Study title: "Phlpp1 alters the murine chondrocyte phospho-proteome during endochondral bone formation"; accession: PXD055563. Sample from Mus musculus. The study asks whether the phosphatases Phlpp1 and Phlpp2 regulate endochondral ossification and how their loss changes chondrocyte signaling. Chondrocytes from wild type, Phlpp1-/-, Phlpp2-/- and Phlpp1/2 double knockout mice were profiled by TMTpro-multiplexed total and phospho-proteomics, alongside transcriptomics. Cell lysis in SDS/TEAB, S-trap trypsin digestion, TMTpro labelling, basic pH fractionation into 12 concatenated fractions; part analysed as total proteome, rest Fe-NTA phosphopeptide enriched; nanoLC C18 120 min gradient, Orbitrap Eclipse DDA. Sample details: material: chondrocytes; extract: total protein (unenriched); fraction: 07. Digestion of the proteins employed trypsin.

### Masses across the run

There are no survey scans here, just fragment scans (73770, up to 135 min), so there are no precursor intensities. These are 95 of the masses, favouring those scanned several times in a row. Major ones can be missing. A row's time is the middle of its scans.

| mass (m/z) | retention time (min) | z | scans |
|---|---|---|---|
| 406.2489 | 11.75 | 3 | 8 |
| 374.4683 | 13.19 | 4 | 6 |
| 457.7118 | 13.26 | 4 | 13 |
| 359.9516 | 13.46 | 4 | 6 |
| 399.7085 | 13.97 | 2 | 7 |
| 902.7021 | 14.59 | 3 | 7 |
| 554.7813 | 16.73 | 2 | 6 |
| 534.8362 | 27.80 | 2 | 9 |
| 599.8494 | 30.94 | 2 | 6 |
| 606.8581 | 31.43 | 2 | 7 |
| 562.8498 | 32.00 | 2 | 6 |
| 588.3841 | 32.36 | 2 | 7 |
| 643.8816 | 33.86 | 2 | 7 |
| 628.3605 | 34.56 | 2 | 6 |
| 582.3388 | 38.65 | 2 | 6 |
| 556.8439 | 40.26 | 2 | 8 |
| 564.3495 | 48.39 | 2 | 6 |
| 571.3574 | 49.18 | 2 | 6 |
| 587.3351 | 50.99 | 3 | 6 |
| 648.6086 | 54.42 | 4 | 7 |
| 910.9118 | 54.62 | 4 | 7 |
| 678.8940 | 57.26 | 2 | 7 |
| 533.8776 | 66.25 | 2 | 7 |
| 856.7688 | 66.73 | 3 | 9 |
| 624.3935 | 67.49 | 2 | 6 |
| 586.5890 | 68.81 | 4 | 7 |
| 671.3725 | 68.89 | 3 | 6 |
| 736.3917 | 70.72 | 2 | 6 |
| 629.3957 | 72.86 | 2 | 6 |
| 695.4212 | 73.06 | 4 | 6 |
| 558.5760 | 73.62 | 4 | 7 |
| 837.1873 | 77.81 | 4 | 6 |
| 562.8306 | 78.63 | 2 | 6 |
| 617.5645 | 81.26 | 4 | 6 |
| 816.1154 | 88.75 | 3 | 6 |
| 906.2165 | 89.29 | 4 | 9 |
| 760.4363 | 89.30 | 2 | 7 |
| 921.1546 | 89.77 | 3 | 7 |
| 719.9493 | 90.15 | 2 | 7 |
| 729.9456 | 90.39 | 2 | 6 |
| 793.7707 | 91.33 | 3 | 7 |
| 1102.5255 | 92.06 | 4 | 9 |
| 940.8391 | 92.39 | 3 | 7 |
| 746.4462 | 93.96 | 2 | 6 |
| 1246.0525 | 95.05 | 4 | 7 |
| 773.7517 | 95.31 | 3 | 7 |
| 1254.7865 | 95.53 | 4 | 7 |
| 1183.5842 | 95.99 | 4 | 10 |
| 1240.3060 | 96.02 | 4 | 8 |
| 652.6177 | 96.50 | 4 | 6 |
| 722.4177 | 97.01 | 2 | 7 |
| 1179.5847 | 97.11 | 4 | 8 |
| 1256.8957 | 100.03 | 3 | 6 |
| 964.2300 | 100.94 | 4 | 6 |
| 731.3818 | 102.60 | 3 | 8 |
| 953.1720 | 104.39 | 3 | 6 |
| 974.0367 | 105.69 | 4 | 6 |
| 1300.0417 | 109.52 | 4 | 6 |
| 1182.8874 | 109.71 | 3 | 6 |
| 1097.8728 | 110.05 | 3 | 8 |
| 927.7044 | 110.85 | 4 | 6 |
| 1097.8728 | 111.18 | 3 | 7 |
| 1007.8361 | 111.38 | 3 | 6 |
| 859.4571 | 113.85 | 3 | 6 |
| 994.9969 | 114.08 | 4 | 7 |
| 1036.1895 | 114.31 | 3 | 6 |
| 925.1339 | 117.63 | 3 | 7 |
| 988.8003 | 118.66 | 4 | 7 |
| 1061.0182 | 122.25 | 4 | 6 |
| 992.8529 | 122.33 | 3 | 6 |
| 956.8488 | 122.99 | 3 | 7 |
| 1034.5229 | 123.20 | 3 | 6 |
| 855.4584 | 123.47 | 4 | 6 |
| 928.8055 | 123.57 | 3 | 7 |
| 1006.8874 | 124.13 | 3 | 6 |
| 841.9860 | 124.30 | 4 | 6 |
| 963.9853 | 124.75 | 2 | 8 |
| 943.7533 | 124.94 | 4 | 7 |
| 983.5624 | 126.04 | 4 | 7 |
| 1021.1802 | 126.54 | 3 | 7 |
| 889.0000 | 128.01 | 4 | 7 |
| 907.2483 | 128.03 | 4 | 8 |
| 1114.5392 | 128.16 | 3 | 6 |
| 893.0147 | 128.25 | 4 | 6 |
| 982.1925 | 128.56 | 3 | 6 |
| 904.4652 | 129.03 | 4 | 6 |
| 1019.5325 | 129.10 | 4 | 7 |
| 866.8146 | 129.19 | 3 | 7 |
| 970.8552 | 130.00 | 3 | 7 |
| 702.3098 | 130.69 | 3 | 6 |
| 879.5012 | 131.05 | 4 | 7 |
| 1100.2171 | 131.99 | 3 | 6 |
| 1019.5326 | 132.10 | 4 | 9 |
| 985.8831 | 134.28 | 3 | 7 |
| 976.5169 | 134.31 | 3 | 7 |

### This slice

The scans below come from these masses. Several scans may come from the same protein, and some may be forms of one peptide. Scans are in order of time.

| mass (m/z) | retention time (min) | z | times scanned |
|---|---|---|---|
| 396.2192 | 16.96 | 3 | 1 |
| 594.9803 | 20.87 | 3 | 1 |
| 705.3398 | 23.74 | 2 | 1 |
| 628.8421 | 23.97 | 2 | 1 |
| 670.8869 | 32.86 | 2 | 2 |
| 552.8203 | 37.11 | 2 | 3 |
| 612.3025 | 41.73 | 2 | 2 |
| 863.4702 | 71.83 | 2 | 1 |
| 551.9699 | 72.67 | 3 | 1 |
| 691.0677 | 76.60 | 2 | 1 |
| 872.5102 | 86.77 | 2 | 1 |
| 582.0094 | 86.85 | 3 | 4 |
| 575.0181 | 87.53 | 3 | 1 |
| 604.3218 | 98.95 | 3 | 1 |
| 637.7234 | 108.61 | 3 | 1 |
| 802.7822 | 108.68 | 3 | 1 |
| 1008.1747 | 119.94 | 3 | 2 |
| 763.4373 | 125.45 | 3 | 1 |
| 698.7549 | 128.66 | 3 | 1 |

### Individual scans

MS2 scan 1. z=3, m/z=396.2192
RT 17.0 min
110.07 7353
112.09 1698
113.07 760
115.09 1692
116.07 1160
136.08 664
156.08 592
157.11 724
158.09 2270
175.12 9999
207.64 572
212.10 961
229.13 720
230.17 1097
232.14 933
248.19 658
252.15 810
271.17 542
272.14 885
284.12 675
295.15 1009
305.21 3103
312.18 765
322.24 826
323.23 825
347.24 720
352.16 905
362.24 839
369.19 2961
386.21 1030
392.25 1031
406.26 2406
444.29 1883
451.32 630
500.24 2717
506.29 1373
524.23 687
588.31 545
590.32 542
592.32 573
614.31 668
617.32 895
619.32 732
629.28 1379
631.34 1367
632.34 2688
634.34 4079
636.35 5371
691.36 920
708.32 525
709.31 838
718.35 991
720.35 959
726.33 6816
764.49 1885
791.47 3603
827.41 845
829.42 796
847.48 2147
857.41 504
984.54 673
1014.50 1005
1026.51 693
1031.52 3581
Call: [TMTpro]-RPEGMHR
Confidence in the match: 99%
Alternative assignments: none
From: DNA methyltransferase 1-associated protein 1 (Dmap1, Q9JI44)
Annotation: 110.07 [imm H], 112.09 [imm R-NH3], 157.11 [y1-H2O], 158.09 [y1-NH3], 175.12 [y1], 271.17 [b2-NH3^2+], 284.12 [internal PEG], 295.15 [y2-NH3], 305.21 [cleaved tag], 312.18 [y2], 500.24 [y4], 629.28 [y5], 708.32 [y6-H2O], 709.31 [y6-NH3], 726.33 [y6]

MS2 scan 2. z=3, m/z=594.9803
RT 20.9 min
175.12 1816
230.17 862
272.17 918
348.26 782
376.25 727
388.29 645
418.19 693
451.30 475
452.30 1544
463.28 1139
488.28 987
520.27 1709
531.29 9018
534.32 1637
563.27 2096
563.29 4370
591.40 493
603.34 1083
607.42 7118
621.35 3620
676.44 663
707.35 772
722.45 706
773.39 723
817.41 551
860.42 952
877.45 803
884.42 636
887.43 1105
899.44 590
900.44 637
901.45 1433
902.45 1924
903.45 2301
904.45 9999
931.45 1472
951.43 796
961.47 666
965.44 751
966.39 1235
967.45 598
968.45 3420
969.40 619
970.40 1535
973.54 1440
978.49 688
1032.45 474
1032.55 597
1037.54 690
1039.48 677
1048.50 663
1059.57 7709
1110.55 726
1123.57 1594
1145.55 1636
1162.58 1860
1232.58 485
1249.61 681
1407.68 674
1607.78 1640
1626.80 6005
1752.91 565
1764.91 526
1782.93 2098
Call: [TMTpro]-ASASPSTSSTSSRPR
Confidence in the match: 99%
Alternative assignments: none
From: Phosphatase and actin regulator (Phactr2, Q91VK6)
Annotation: 175.12 [y1], 272.17 [y2], 348.26 [a1], 376.25 [b1], 463.28 [b2], 534.32 [b3], 603.34 [b4-H2O], 621.35 [b4], 773.39 [y7-NH3], 860.42 [y8-NH3], 877.45 [y8], 961.47 [y9-NH3], 978.49 [y9], 1048.50 [y10-NH3], 1145.55 [y11-NH3], 1162.58 [y11], 1232.58 [y12-NH3], 1249.61 [y12], 1407.68 [y14], 1782.93 [prec]

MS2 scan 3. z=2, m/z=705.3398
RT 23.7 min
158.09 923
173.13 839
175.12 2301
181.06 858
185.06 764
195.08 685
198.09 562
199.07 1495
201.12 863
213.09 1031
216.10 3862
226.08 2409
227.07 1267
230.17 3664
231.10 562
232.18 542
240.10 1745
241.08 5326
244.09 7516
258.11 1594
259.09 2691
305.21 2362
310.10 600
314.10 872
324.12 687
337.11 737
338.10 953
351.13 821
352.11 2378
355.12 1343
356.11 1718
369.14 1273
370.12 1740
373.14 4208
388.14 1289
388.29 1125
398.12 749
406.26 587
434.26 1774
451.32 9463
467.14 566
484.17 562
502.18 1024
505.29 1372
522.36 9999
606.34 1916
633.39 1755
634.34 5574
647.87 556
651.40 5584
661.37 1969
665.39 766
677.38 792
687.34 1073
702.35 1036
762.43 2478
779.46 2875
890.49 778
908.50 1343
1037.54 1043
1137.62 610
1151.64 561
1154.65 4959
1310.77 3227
Call: NEEEEQEAK[TMTpro]
Confidence in the match: 99%
Alternative assignments: none
From: Phosphatase and actin regulator (Phactr2, Q91VK6)
Annotation: 216.10 [a2], 226.08 [b2-H2O], 227.07 [b2-NH3], 231.10 [internal EE-CO], 240.10 [internal EQ-H2O], 241.08 [internal EE-H2O], 244.09 [b2], 258.11 [internal EQ], 259.09 [internal EE], 305.21 [cleaved tag], 355.12 [b3-H2O], 356.11 [b3-NH3], 370.12 [internal EEE-H2O], 373.14 [b3], 388.14 [internal EEE], 451.32 [y1], 484.17 [b4-H2O], 502.18 [b4], 522.36 [y2], 633.39 [y3-H2O], 651.40 [y3], 762.43 [y4-NH3], 779.46 [y4], 890.49 [y5-H2O], 908.50 [y5], 1037.54 [y6]

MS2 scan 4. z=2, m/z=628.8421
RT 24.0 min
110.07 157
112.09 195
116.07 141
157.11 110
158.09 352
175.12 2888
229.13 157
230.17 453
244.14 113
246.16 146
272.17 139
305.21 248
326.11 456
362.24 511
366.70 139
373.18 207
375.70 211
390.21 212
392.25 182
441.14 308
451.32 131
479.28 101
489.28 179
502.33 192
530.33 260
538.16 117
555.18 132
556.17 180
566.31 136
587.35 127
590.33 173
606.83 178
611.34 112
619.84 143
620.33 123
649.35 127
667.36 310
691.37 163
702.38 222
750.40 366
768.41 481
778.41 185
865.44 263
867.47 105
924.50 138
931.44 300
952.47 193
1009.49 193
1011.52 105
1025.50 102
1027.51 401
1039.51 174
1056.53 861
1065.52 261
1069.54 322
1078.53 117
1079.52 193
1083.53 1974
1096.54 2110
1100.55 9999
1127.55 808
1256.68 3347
Call: [TMTpro]-SSSTTVGSAR
Confidence in the match: 99%
Alternative assignments: none
From: Myeloid-associated differentiation marker (Myadm, O35682)
Annotation: 112.09 [imm R-NH3], 157.11 [y1-H2O], 158.09 [y1-NH3], 175.12 [y1], 229.13 [y2-NH3], 246.16 [y2], 305.21 [cleaved tag], 373.18 [y4-NH3], 390.21 [y4], 392.25 [b1], 479.28 [b2], 489.28 [y5], 566.31 [b3], 590.33 [y6], 619.84 [prec-H2O^2+], 620.33 [prec-NH3^2+], 649.35 [b4-H2O], 667.36 [b4], 691.37 [y7], 750.40 [b5-H2O], 768.41 [b5], 778.41 [y8], 865.44 [y9], 867.47 [b6], 924.50 [b7], 1011.52 [b8], 1256.68 [prec]

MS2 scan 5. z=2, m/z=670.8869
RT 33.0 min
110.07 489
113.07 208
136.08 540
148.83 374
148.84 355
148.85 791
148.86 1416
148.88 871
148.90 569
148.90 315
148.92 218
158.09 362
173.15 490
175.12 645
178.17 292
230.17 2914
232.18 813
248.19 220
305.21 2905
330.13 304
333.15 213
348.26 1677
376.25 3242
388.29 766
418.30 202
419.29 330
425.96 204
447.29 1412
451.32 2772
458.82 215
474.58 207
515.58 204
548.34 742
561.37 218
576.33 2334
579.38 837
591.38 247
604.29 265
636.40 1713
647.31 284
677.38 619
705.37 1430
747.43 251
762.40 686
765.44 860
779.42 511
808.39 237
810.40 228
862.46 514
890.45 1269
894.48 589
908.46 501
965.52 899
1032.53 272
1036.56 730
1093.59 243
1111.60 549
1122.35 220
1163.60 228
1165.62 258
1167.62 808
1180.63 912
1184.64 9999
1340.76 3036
Call: [TMTpro]-AAEEGQK[TMTpro]
Confidence in the match: 99%
Alternative assignments: none
From: CTTNBP2 N-terminal-like protein (Cttnbp2nl, Q99LJ0)
Annotation: 305.21 [cleaved tag], 330.13 [internal AEE], 348.26 [a1], 376.25 [b1], 419.29 [a2], 447.29 [b2], 451.32 [y1], 548.34 [a3], 561.37 [y2-H2O], 576.33 [b3], 579.38 [y2], 636.40 [y3], 677.38 [a4], 705.37 [b4], 747.43 [y4-H2O], 762.40 [b5], 765.44 [y4], 862.46 [a6], 890.45 [b6], 894.48 [y5], 965.52 [y6], 1340.76 [prec]

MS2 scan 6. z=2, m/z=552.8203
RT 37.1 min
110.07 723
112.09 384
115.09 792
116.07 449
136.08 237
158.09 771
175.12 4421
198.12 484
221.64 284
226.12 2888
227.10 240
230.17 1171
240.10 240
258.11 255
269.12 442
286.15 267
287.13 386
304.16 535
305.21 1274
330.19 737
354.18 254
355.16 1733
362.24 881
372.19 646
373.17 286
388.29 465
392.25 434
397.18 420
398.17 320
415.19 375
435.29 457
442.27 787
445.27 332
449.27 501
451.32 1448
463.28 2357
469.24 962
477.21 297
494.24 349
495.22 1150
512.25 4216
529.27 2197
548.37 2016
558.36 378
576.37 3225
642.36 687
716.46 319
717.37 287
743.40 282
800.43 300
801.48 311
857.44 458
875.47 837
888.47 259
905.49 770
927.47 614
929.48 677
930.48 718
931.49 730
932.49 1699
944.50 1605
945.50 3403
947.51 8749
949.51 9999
Call: [TMTpro]-GTLPQER
Confidence in the match: 98%
Alternative assignments: none
From: Hydroxyacid-oxoacid transhydrogenase, mitochondrial (Adhfe1, Q8R0N6)
Annotation: 112.09 [imm R-NH3], 158.09 [y1-NH3], 175.12 [y1], 286.15 [y2-H2O], 287.13 [y2-NH3], 304.16 [y2], 305.21 [cleaved tag], 355.16 [internal PQE], 362.24 [b1], 415.19 [y3-NH3], 435.29 [a2], 445.27 [b2-H2O], 463.28 [b2], 512.25 [y4-NH3], 529.27 [y4], 548.37 [a3], 558.36 [b3-H2O], 576.37 [b3], 642.36 [y5], 743.40 [y6], 801.48 [b5]

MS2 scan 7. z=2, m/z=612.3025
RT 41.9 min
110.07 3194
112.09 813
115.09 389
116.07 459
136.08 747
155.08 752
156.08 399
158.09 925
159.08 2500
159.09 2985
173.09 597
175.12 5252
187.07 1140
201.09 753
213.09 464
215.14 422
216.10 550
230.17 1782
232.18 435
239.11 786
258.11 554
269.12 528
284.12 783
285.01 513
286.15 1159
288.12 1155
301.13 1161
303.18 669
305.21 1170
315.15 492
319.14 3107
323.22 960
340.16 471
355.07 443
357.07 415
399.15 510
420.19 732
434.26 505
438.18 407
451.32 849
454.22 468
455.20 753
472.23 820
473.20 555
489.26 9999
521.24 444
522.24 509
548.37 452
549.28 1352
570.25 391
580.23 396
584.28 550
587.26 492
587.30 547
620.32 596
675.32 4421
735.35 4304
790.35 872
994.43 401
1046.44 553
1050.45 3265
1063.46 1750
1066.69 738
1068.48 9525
Call: [TMTpro]-EDADWQR
Confidence in the match: 99%
Alternative assignments: none
From: Junction-mediating and -regulatory protein (Jmy, Q9QXM1)
Annotation: 112.09 [imm R-NH3], 158.09 [y1-NH3], 159.09 [imm W], 175.12 [y1], 286.15 [y2-NH3], 303.18 [y2], 305.21 [cleaved tag], 434.26 [b1], 472.23 [y3-NH3], 489.26 [y3], 549.28 [b2], 587.26 [y4-NH3], 620.32 [b3], 675.32 [y5], 735.35 [b4], 790.35 [y6]

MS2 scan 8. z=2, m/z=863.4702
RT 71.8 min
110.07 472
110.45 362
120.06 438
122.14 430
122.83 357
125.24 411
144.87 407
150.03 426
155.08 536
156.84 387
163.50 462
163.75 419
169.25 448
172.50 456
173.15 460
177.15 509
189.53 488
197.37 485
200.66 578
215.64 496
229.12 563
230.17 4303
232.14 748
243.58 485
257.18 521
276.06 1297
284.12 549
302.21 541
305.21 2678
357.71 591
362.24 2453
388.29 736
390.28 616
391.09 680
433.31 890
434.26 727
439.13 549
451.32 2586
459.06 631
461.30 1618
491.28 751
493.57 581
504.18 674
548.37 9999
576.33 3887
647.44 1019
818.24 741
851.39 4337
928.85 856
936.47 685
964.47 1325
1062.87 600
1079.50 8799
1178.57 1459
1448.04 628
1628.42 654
Call: [TMTpro]-GVDC[Carbamidomethyl]DIDVPK[TMTpro]
Confidence in the match: 99%
Alternative assignments: none
From: Tyrosine-protein phosphatase non-receptor type 11 (Ptpn11, P35235)
Annotation: 229.12 [internal DI], 276.06 [internal DC[Carbamidomethyl]], 305.21 [cleaved tag], 362.24 [b1], 391.09 [internal DC[Carbamidomethyl]D], 433.31 [a2], 451.32 [y1], 461.30 [b2], 504.18 [internal DC[Carbamidomethyl]DI], 548.37 [y2], 576.33 [b3], 647.44 [y3], 851.39 [b5], 936.47 [a6], 964.47 [b6], 1079.50 [b7], 1178.57 [b8]

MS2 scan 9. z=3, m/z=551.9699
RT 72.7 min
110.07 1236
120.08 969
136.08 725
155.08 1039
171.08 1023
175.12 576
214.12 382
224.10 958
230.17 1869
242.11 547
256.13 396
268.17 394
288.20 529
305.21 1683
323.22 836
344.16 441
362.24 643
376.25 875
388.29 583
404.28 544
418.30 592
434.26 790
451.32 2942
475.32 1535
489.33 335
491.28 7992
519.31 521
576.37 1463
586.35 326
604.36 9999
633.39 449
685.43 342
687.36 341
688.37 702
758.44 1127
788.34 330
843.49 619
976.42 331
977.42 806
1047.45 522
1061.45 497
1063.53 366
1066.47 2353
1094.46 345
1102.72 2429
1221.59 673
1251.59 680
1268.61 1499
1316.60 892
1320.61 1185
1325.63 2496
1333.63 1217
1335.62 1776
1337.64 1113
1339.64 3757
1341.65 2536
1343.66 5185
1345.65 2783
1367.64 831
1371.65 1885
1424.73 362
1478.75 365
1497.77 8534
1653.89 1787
Call: no confident match

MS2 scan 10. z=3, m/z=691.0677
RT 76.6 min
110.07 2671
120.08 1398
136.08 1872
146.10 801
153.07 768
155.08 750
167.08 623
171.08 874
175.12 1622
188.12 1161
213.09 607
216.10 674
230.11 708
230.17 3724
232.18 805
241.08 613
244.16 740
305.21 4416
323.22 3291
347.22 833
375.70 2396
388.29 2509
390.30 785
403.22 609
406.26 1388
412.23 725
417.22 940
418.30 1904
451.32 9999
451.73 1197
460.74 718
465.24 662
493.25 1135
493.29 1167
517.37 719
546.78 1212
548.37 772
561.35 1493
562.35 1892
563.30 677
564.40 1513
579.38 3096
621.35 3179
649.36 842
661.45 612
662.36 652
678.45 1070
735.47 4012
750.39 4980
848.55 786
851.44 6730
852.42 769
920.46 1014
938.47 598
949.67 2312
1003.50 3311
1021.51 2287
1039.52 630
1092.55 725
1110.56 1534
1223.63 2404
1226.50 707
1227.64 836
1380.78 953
Call: [TMTpro]-TSQETSTALLGVQK[TMTpro]
Confidence in the match: 99%
Alternative assignments: none
From: Ankyrin repeat and KH domain containing 1 (Ankhd1, E9PUR0)
Annotation: 216.10 [internal SQ], 305.21 [cleaved tag], 406.26 [b1], 451.32 [y1], 493.29 [b2], 562.35 [y2-NH3], 579.38 [y2], 621.35 [b3], 678.45 [y3], 735.47 [y4], 750.39 [b4], 848.55 [y5], 851.44 [b5], 920.46 [b6-H2O], 938.47 [b6], 1021.51 [b7-H2O], 1039.52 [b7], 1092.55 [b8-H2O], 1110.56 [b8], 1223.63 [b9]

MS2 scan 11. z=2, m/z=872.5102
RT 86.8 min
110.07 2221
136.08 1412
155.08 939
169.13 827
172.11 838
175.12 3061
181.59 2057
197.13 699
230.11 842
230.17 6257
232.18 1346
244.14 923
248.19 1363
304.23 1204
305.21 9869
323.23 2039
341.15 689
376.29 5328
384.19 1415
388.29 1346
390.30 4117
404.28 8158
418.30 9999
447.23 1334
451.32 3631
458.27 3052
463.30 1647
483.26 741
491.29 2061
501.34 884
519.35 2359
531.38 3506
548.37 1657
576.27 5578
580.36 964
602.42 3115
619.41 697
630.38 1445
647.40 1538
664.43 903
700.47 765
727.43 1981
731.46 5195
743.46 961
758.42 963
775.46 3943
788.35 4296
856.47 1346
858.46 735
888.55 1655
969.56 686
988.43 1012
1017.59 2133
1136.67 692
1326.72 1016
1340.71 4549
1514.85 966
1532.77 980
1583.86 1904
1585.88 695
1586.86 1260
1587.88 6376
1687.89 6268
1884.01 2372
Call: [TMTpro]-LTQQLEFEK[TMTpro]
Confidence in the match: 99%
Alternative assignments: none
From: CTTNBP2 N-terminal-like protein (Cttnbp2nl, Q99LJ0)
Annotation: 305.21 [cleaved tag], 390.30 [a1], 418.30 [b1], 451.32 [y1], 501.34 [b2-H2O], 519.35 [b2], 580.36 [y2], 619.41 [a3], 630.38 [b3-NH3], 647.40 [b3], 727.43 [y3], 775.46 [b4], 856.47 [y4], 888.55 [b5], 969.56 [y5], 1017.59 [b6], 1326.72 [y8]

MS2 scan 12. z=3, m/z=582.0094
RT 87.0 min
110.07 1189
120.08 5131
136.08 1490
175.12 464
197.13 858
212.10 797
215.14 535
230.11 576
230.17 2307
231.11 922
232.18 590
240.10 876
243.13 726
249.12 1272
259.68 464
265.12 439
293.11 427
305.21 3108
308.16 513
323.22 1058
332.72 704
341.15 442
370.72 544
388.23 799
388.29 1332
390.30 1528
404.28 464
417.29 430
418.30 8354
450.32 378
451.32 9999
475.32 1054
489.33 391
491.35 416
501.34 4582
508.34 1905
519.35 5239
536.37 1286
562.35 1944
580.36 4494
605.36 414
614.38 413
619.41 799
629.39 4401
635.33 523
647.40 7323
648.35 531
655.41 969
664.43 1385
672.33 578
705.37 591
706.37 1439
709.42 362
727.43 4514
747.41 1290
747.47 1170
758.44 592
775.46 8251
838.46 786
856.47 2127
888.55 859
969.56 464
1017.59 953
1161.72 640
Same neutral mass as scan 11, in a different charge state and at about the same time. Recurring here: that scan's b4, b5, b6, y1, y2, y3, y4 and y5.
Call: [TMTpro]-LTQQLEFEK[TMTpro]
Confidence in the match: 99%
Alternative assignments: none
From: CTTNBP2 N-terminal-like protein (Cttnbp2nl, Q99LJ0)
Annotation: 120.08 [imm F], 212.10 [internal TQ-H2O], 215.14 [internal LE-CO], 230.11 [internal TQ], 243.13 [internal LE], 305.21 [cleaved tag], 390.30 [a1], 418.30 [b1], 451.32 [y1], 491.35 [a2], 501.34 [b2-H2O], 519.35 [b2], 562.35 [y2-H2O], 580.36 [y2], 619.41 [a3], 629.39 [b3-H2O], 647.40 [b3], 709.42 [y3-H2O], 727.43 [y3], 747.47 [a4], 758.44 [b4-NH3], 775.46 [b4], 838.46 [y4-H2O], 856.47 [y4], 888.55 [b5], 969.56 [y5], 1017.59 [b6]

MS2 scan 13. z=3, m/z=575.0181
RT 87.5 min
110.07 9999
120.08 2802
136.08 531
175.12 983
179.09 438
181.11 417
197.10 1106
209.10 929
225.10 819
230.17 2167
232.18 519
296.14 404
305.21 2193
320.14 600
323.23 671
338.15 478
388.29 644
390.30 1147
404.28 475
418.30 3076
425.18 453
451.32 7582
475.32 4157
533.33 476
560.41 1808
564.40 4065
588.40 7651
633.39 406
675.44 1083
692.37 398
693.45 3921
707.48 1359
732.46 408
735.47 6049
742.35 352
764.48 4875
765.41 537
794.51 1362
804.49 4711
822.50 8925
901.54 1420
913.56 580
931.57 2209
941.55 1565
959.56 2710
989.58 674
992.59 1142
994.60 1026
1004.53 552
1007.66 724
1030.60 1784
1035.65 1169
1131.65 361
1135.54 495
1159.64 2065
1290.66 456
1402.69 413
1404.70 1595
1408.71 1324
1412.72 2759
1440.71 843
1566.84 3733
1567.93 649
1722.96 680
Call: [TMTpro]-IGLFSHAEIK[TMTpro]
Confidence in the match: 99%
Alternative assignments: none
From: U3 small nucleolar RNA-associated protein 6 homolog (Utp6, Q8VCY6)
Annotation: 110.07 [imm H], 120.08 [imm F], 181.11 [internal HA-CO], 197.10 [internal SH-CO], 209.10 [internal HA], 225.10 [internal SH], 296.14 [internal SHA], 305.21 [cleaved tag], 320.14 [internal HAE-H2O], 338.15 [internal HAE], 390.30 [a1], 418.30 [b1], 425.18 [internal SHAE], 451.32 [y1], 475.32 [b2], 560.41 [a3], 564.40 [y2], 588.40 [b3], 675.44 [y3-H2O], 693.45 [y3], 707.48 [a4], 735.47 [b4], 764.48 [y4], 794.51 [a5], 804.49 [b5-H2O], 822.50 [b5], 901.54 [y5], 931.57 [a6], 941.55 [b6-H2O], 959.56 [b6], 1030.60 [b7], 1131.65 [a8], 1159.64 [b8]

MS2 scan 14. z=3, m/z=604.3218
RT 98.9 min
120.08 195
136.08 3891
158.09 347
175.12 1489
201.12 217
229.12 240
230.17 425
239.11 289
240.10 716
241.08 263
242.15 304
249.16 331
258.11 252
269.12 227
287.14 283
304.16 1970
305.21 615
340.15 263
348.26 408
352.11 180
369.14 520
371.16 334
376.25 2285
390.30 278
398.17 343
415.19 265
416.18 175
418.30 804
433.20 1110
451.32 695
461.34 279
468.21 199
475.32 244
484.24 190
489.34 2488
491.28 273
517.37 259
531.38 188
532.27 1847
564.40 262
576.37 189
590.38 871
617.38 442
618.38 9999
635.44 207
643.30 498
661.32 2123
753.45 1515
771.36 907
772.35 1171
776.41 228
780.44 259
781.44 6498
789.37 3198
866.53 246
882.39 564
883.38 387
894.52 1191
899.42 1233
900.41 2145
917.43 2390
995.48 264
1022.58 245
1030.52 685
Call: [TMTpro]-ALEYLQQEVEER
Confidence in the match: 99%
Alternative assignments: none
From: Spliceosome associated factor 3, U4/U6 recycling protein (Sart3, Q9JLI8)
Annotation: 136.08 [imm Y], 158.09 [y1-NH3], 175.12 [y1], 201.12 [internal EV-CO], 229.12 [internal EV], 240.10 [internal QE-H2O], 242.15 [internal LQ], 258.11 [internal QE], 287.14 [y2-NH3], 304.16 [y2], 305.21 [cleaved tag], 348.26 [a1], 376.25 [b1], 415.19 [y3-H2O], 416.18 [y3-NH3], 433.20 [y3], 461.34 [a2], 489.34 [b2], 532.27 [y4], 590.38 [a3], 618.38 [b3], 643.30 [y5-H2O], 661.32 [y5], 753.45 [a4], 771.36 [y6-H2O], 772.35 [y6-NH3], 781.44 [b4], 789.37 [y6], 866.53 [a5], 894.52 [b5], 899.42 [y7-H2O], 900.41 [y7-NH3], 917.43 [y7], 1022.58 [b6], 1030.52 [y8]

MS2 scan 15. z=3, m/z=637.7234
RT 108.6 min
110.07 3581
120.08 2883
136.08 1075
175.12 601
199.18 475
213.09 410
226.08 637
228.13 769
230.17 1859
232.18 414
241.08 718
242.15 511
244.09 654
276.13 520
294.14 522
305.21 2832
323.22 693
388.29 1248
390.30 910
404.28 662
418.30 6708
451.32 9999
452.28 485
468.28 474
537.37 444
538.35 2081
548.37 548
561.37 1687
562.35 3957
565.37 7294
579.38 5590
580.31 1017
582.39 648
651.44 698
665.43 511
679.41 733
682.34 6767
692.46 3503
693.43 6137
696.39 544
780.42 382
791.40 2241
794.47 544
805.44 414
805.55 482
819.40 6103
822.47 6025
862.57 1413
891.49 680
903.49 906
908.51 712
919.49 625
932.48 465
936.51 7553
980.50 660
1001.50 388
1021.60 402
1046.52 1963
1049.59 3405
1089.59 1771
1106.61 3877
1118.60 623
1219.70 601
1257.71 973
Call: [TMTpro]-LFQENLGLLQK[TMTpro]
Confidence in the match: 99%
Alternative assignments: none
From: Pleckstrin homology domain-containing family M member 2 (Plekhm2, Q80TQ5)
Annotation: 120.08 [imm F], 226.08 [internal EN-H2O], 228.13 [internal NL], 242.15 [internal LQ], 244.09 [internal EN], 276.13 [internal FQ], 305.21 [cleaved tag], 390.30 [a1], 418.30 [b1], 451.32 [y1], 537.37 [a2], 561.37 [y2-H2O], 562.35 [y2-NH3], 565.37 [b2], 579.38 [y2], 665.43 [a3], 692.46 [y3], 693.43 [b3], 794.47 [a4], 805.44 [b4-NH3], 805.55 [y4], 822.47 [b4], 862.57 [y5], 908.51 [a5], 919.49 [b5-NH3], 936.51 [b5], 1021.60 [a6], 1049.59 [b6], 1089.59 [b7-NH3], 1106.61 [b7], 1219.70 [b8]

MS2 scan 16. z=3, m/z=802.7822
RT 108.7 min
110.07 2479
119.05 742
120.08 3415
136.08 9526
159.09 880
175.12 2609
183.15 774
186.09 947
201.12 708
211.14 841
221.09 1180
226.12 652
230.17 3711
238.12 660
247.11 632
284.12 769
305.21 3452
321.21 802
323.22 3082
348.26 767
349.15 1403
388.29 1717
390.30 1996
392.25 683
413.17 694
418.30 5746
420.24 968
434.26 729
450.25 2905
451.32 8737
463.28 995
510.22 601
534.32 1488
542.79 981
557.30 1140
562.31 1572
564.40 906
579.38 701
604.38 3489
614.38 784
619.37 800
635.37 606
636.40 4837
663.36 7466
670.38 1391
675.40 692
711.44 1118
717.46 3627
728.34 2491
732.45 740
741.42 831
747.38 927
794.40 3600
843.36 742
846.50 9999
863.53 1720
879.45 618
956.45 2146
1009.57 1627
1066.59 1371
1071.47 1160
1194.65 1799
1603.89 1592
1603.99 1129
Call: [TMTpro]-IWLEYGQYSVGGIGQK[TMTpro]
Confidence in the match: 99%
Alternative assignments: none
From: Spliceosome associated factor 3, U4/U6 recycling protein (Sart3, Q9JLI8)
Annotation: 136.08 [imm Y], 159.09 [imm W], 186.09 [internal GQ], 221.09 [internal YG], 305.21 [cleaved tag], 349.15 [internal YGQ], 390.30 [a1], 418.30 [b1], 451.32 [y1], 579.38 [y2], 604.38 [b2], 619.37 [y3-NH3], 636.40 [y3], 717.46 [b3], 846.50 [b4], 863.53 [y6], 1009.57 [b5], 1066.59 [b6], 1194.65 [b7]

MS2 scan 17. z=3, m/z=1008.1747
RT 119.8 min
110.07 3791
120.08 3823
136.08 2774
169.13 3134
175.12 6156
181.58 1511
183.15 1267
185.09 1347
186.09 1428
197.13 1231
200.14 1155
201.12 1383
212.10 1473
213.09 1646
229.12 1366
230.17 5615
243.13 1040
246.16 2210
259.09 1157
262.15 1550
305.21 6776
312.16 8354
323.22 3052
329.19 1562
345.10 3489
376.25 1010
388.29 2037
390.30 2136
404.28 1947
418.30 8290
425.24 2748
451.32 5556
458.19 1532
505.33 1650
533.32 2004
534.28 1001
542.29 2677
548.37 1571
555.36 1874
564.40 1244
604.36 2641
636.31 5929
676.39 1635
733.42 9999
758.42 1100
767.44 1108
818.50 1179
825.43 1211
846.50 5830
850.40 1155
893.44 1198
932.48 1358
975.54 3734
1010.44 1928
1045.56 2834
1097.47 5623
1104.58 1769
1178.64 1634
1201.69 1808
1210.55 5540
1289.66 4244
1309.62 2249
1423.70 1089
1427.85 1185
Call: [TMTpro]-ISNGGLEEGQPVDLVLSC[Carbamidomethyl]VDNFEAR
Confidence in the match: 99%
Alternative assignments: none
From: Ubiquitin-like modifier-activating enzyme 5 (Uba5, Q8VE47)
Annotation: 120.08 [imm F], 169.13 [internal PV-CO], 175.12 [y1], 186.09 [internal GQ], 197.13 [internal PV], 201.12 [internal LS], 229.12 [internal DL], 243.13 [internal LE], 246.16 [y2], 259.09 [internal EE], 305.21 [cleaved tag], 312.16 [internal PVD], 390.30 [a1], 418.30 [b1], 425.24 [internal PVDL], 505.33 [b2], 636.31 [y5], 676.39 [b4], 733.42 [b5], 818.50 [a6], 846.50 [b6], 850.40 [y7], 975.54 [b7], 1010.44 [y8], 1097.47 [y9], 1104.58 [b8], 1210.55 [y10], 1289.66 [b10], 1309.62 [y11]

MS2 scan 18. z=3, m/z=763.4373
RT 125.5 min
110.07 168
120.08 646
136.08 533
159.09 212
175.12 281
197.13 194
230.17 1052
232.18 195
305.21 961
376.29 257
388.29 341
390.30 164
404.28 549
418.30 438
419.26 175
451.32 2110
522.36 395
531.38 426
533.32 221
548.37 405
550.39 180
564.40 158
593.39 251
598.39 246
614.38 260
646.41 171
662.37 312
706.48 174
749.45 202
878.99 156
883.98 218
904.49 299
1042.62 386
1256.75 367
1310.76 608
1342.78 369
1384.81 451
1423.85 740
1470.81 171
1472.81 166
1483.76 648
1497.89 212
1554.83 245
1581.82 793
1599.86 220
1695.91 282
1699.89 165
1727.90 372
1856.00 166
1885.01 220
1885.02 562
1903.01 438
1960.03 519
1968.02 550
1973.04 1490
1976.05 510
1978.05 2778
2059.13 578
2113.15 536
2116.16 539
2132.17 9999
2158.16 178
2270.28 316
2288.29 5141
Call: unidentified

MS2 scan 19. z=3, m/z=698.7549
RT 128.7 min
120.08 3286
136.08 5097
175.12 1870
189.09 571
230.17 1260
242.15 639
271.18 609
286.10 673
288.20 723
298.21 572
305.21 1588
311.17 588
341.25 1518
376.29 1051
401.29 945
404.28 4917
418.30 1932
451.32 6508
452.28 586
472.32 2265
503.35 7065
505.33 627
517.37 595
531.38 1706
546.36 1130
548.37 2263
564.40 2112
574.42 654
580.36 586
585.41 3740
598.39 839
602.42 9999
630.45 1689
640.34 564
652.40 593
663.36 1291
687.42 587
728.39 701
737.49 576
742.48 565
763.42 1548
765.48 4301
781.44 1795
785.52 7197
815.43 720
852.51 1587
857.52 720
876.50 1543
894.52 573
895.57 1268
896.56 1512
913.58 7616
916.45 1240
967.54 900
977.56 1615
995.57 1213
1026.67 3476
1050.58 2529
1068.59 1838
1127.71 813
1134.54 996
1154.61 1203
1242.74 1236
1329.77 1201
Call: [TMTpro]-VVVYSN[Deamidated]TIQSIIAIIR
Confidence in the match: 99%
Alternative assignments: none
From: Guanine nucleotide-binding protein G(i) subunit alpha-3 (Gnai3, Q9DC51)
Annotation: 136.08 [imm Y], 175.12 [y1], 242.15 [internal IQ], 271.18 [y2-NH3], 288.20 [y2], 298.21 [internal IIA], 305.21 [cleaved tag], 376.29 [a1], 401.29 [y3], 404.28 [b1], 472.32 [y4], 503.35 [b2], 574.42 [a3], 585.41 [y5], 602.42 [b3], 737.49 [a4], 765.48 [b4], 785.52 [y7], 852.51 [b5], 895.57 [y8-H2O], 896.56 [y8-NH3], 913.58 [y8], 967.54 [b6], 1026.67 [y9], 1050.58 [b7-H2O], 1068.59 [b7], 1127.71 [y10], 1242.74 [y11], 1329.77 [y12]

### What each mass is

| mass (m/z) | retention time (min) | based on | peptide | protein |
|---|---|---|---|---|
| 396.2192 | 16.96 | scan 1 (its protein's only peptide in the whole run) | [TMTpro]-RPEGMHR | Dmap1 (rests on one peptide) |
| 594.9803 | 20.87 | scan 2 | [TMTpro]-ASASPSTSSTSSRPR | Phactr2 |
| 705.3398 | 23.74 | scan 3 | NEEEEQEAK[TMTpro] | Phactr2 |
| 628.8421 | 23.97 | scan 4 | [TMTpro]-SSSTTVGSAR | Myadm |
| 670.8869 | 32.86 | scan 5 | [TMTpro]-AAEEGQK[TMTpro] | Cttnbp2nl |
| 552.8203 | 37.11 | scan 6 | [TMTpro]-GTLPQER | Adhfe1 |
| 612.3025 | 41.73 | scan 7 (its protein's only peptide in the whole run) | [TMTpro]-EDADWQR | Jmy (rests on one peptide) |
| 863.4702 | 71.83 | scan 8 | [TMTpro]-GVDC[Carbamidomethyl]DIDVPK[TMTpro] | Ptpn11 |
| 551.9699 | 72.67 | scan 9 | unknown | - |
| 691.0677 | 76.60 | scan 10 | [TMTpro]-TSQETSTALLGVQK[TMTpro] | Ankhd1 |
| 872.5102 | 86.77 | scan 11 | [TMTpro]-LTQQLEFEK[TMTpro] | Cttnbp2nl |
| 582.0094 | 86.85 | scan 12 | [TMTpro]-LTQQLEFEK[TMTpro] | Cttnbp2nl |
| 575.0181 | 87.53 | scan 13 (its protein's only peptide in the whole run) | [TMTpro]-IGLFSHAEIK[TMTpro] | Utp6 (rests on one peptide) |
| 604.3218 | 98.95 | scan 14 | [TMTpro]-ALEYLQQEVEER | Sart3 |
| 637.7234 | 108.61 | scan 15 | [TMTpro]-LFQENLGLLQK[TMTpro] | Plekhm2 |
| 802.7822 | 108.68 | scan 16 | [TMTpro]-IWLEYGQYSVGGIGQK[TMTpro] | Sart3 |
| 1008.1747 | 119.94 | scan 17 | [TMTpro]-ISNGGLEEGQPVDLVLSC[Carbamidomethyl]VDNFEAR | Uba5 |
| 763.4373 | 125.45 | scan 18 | unknown | - |
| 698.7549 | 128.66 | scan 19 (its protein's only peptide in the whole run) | [TMTpro]-VVVYSN[Deamidated]TIQSIIAIIR | Gnai3 (rests on one peptide) |

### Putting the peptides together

- Scans 2 and 3: 2 peptides of Phosphatase and actin regulator (Phactr2, Q91VK6). These scans cover residues 275-289 and 579-587 of its 673 residues.
- Scans 5, 11 and 12: 2 peptides of CTTNBP2 N-terminal-like protein (Cttnbp2nl, Q99LJ0). These scans cover residues 143-151 and 193-199 of its 638 residues.
- Scans 14 and 16: 2 peptides of Spliceosome associated factor 3, U4/U6 recycling protein (Sart3, Q9JLI8). These scans cover residues 186-201 and 453-464 of its 962 residues.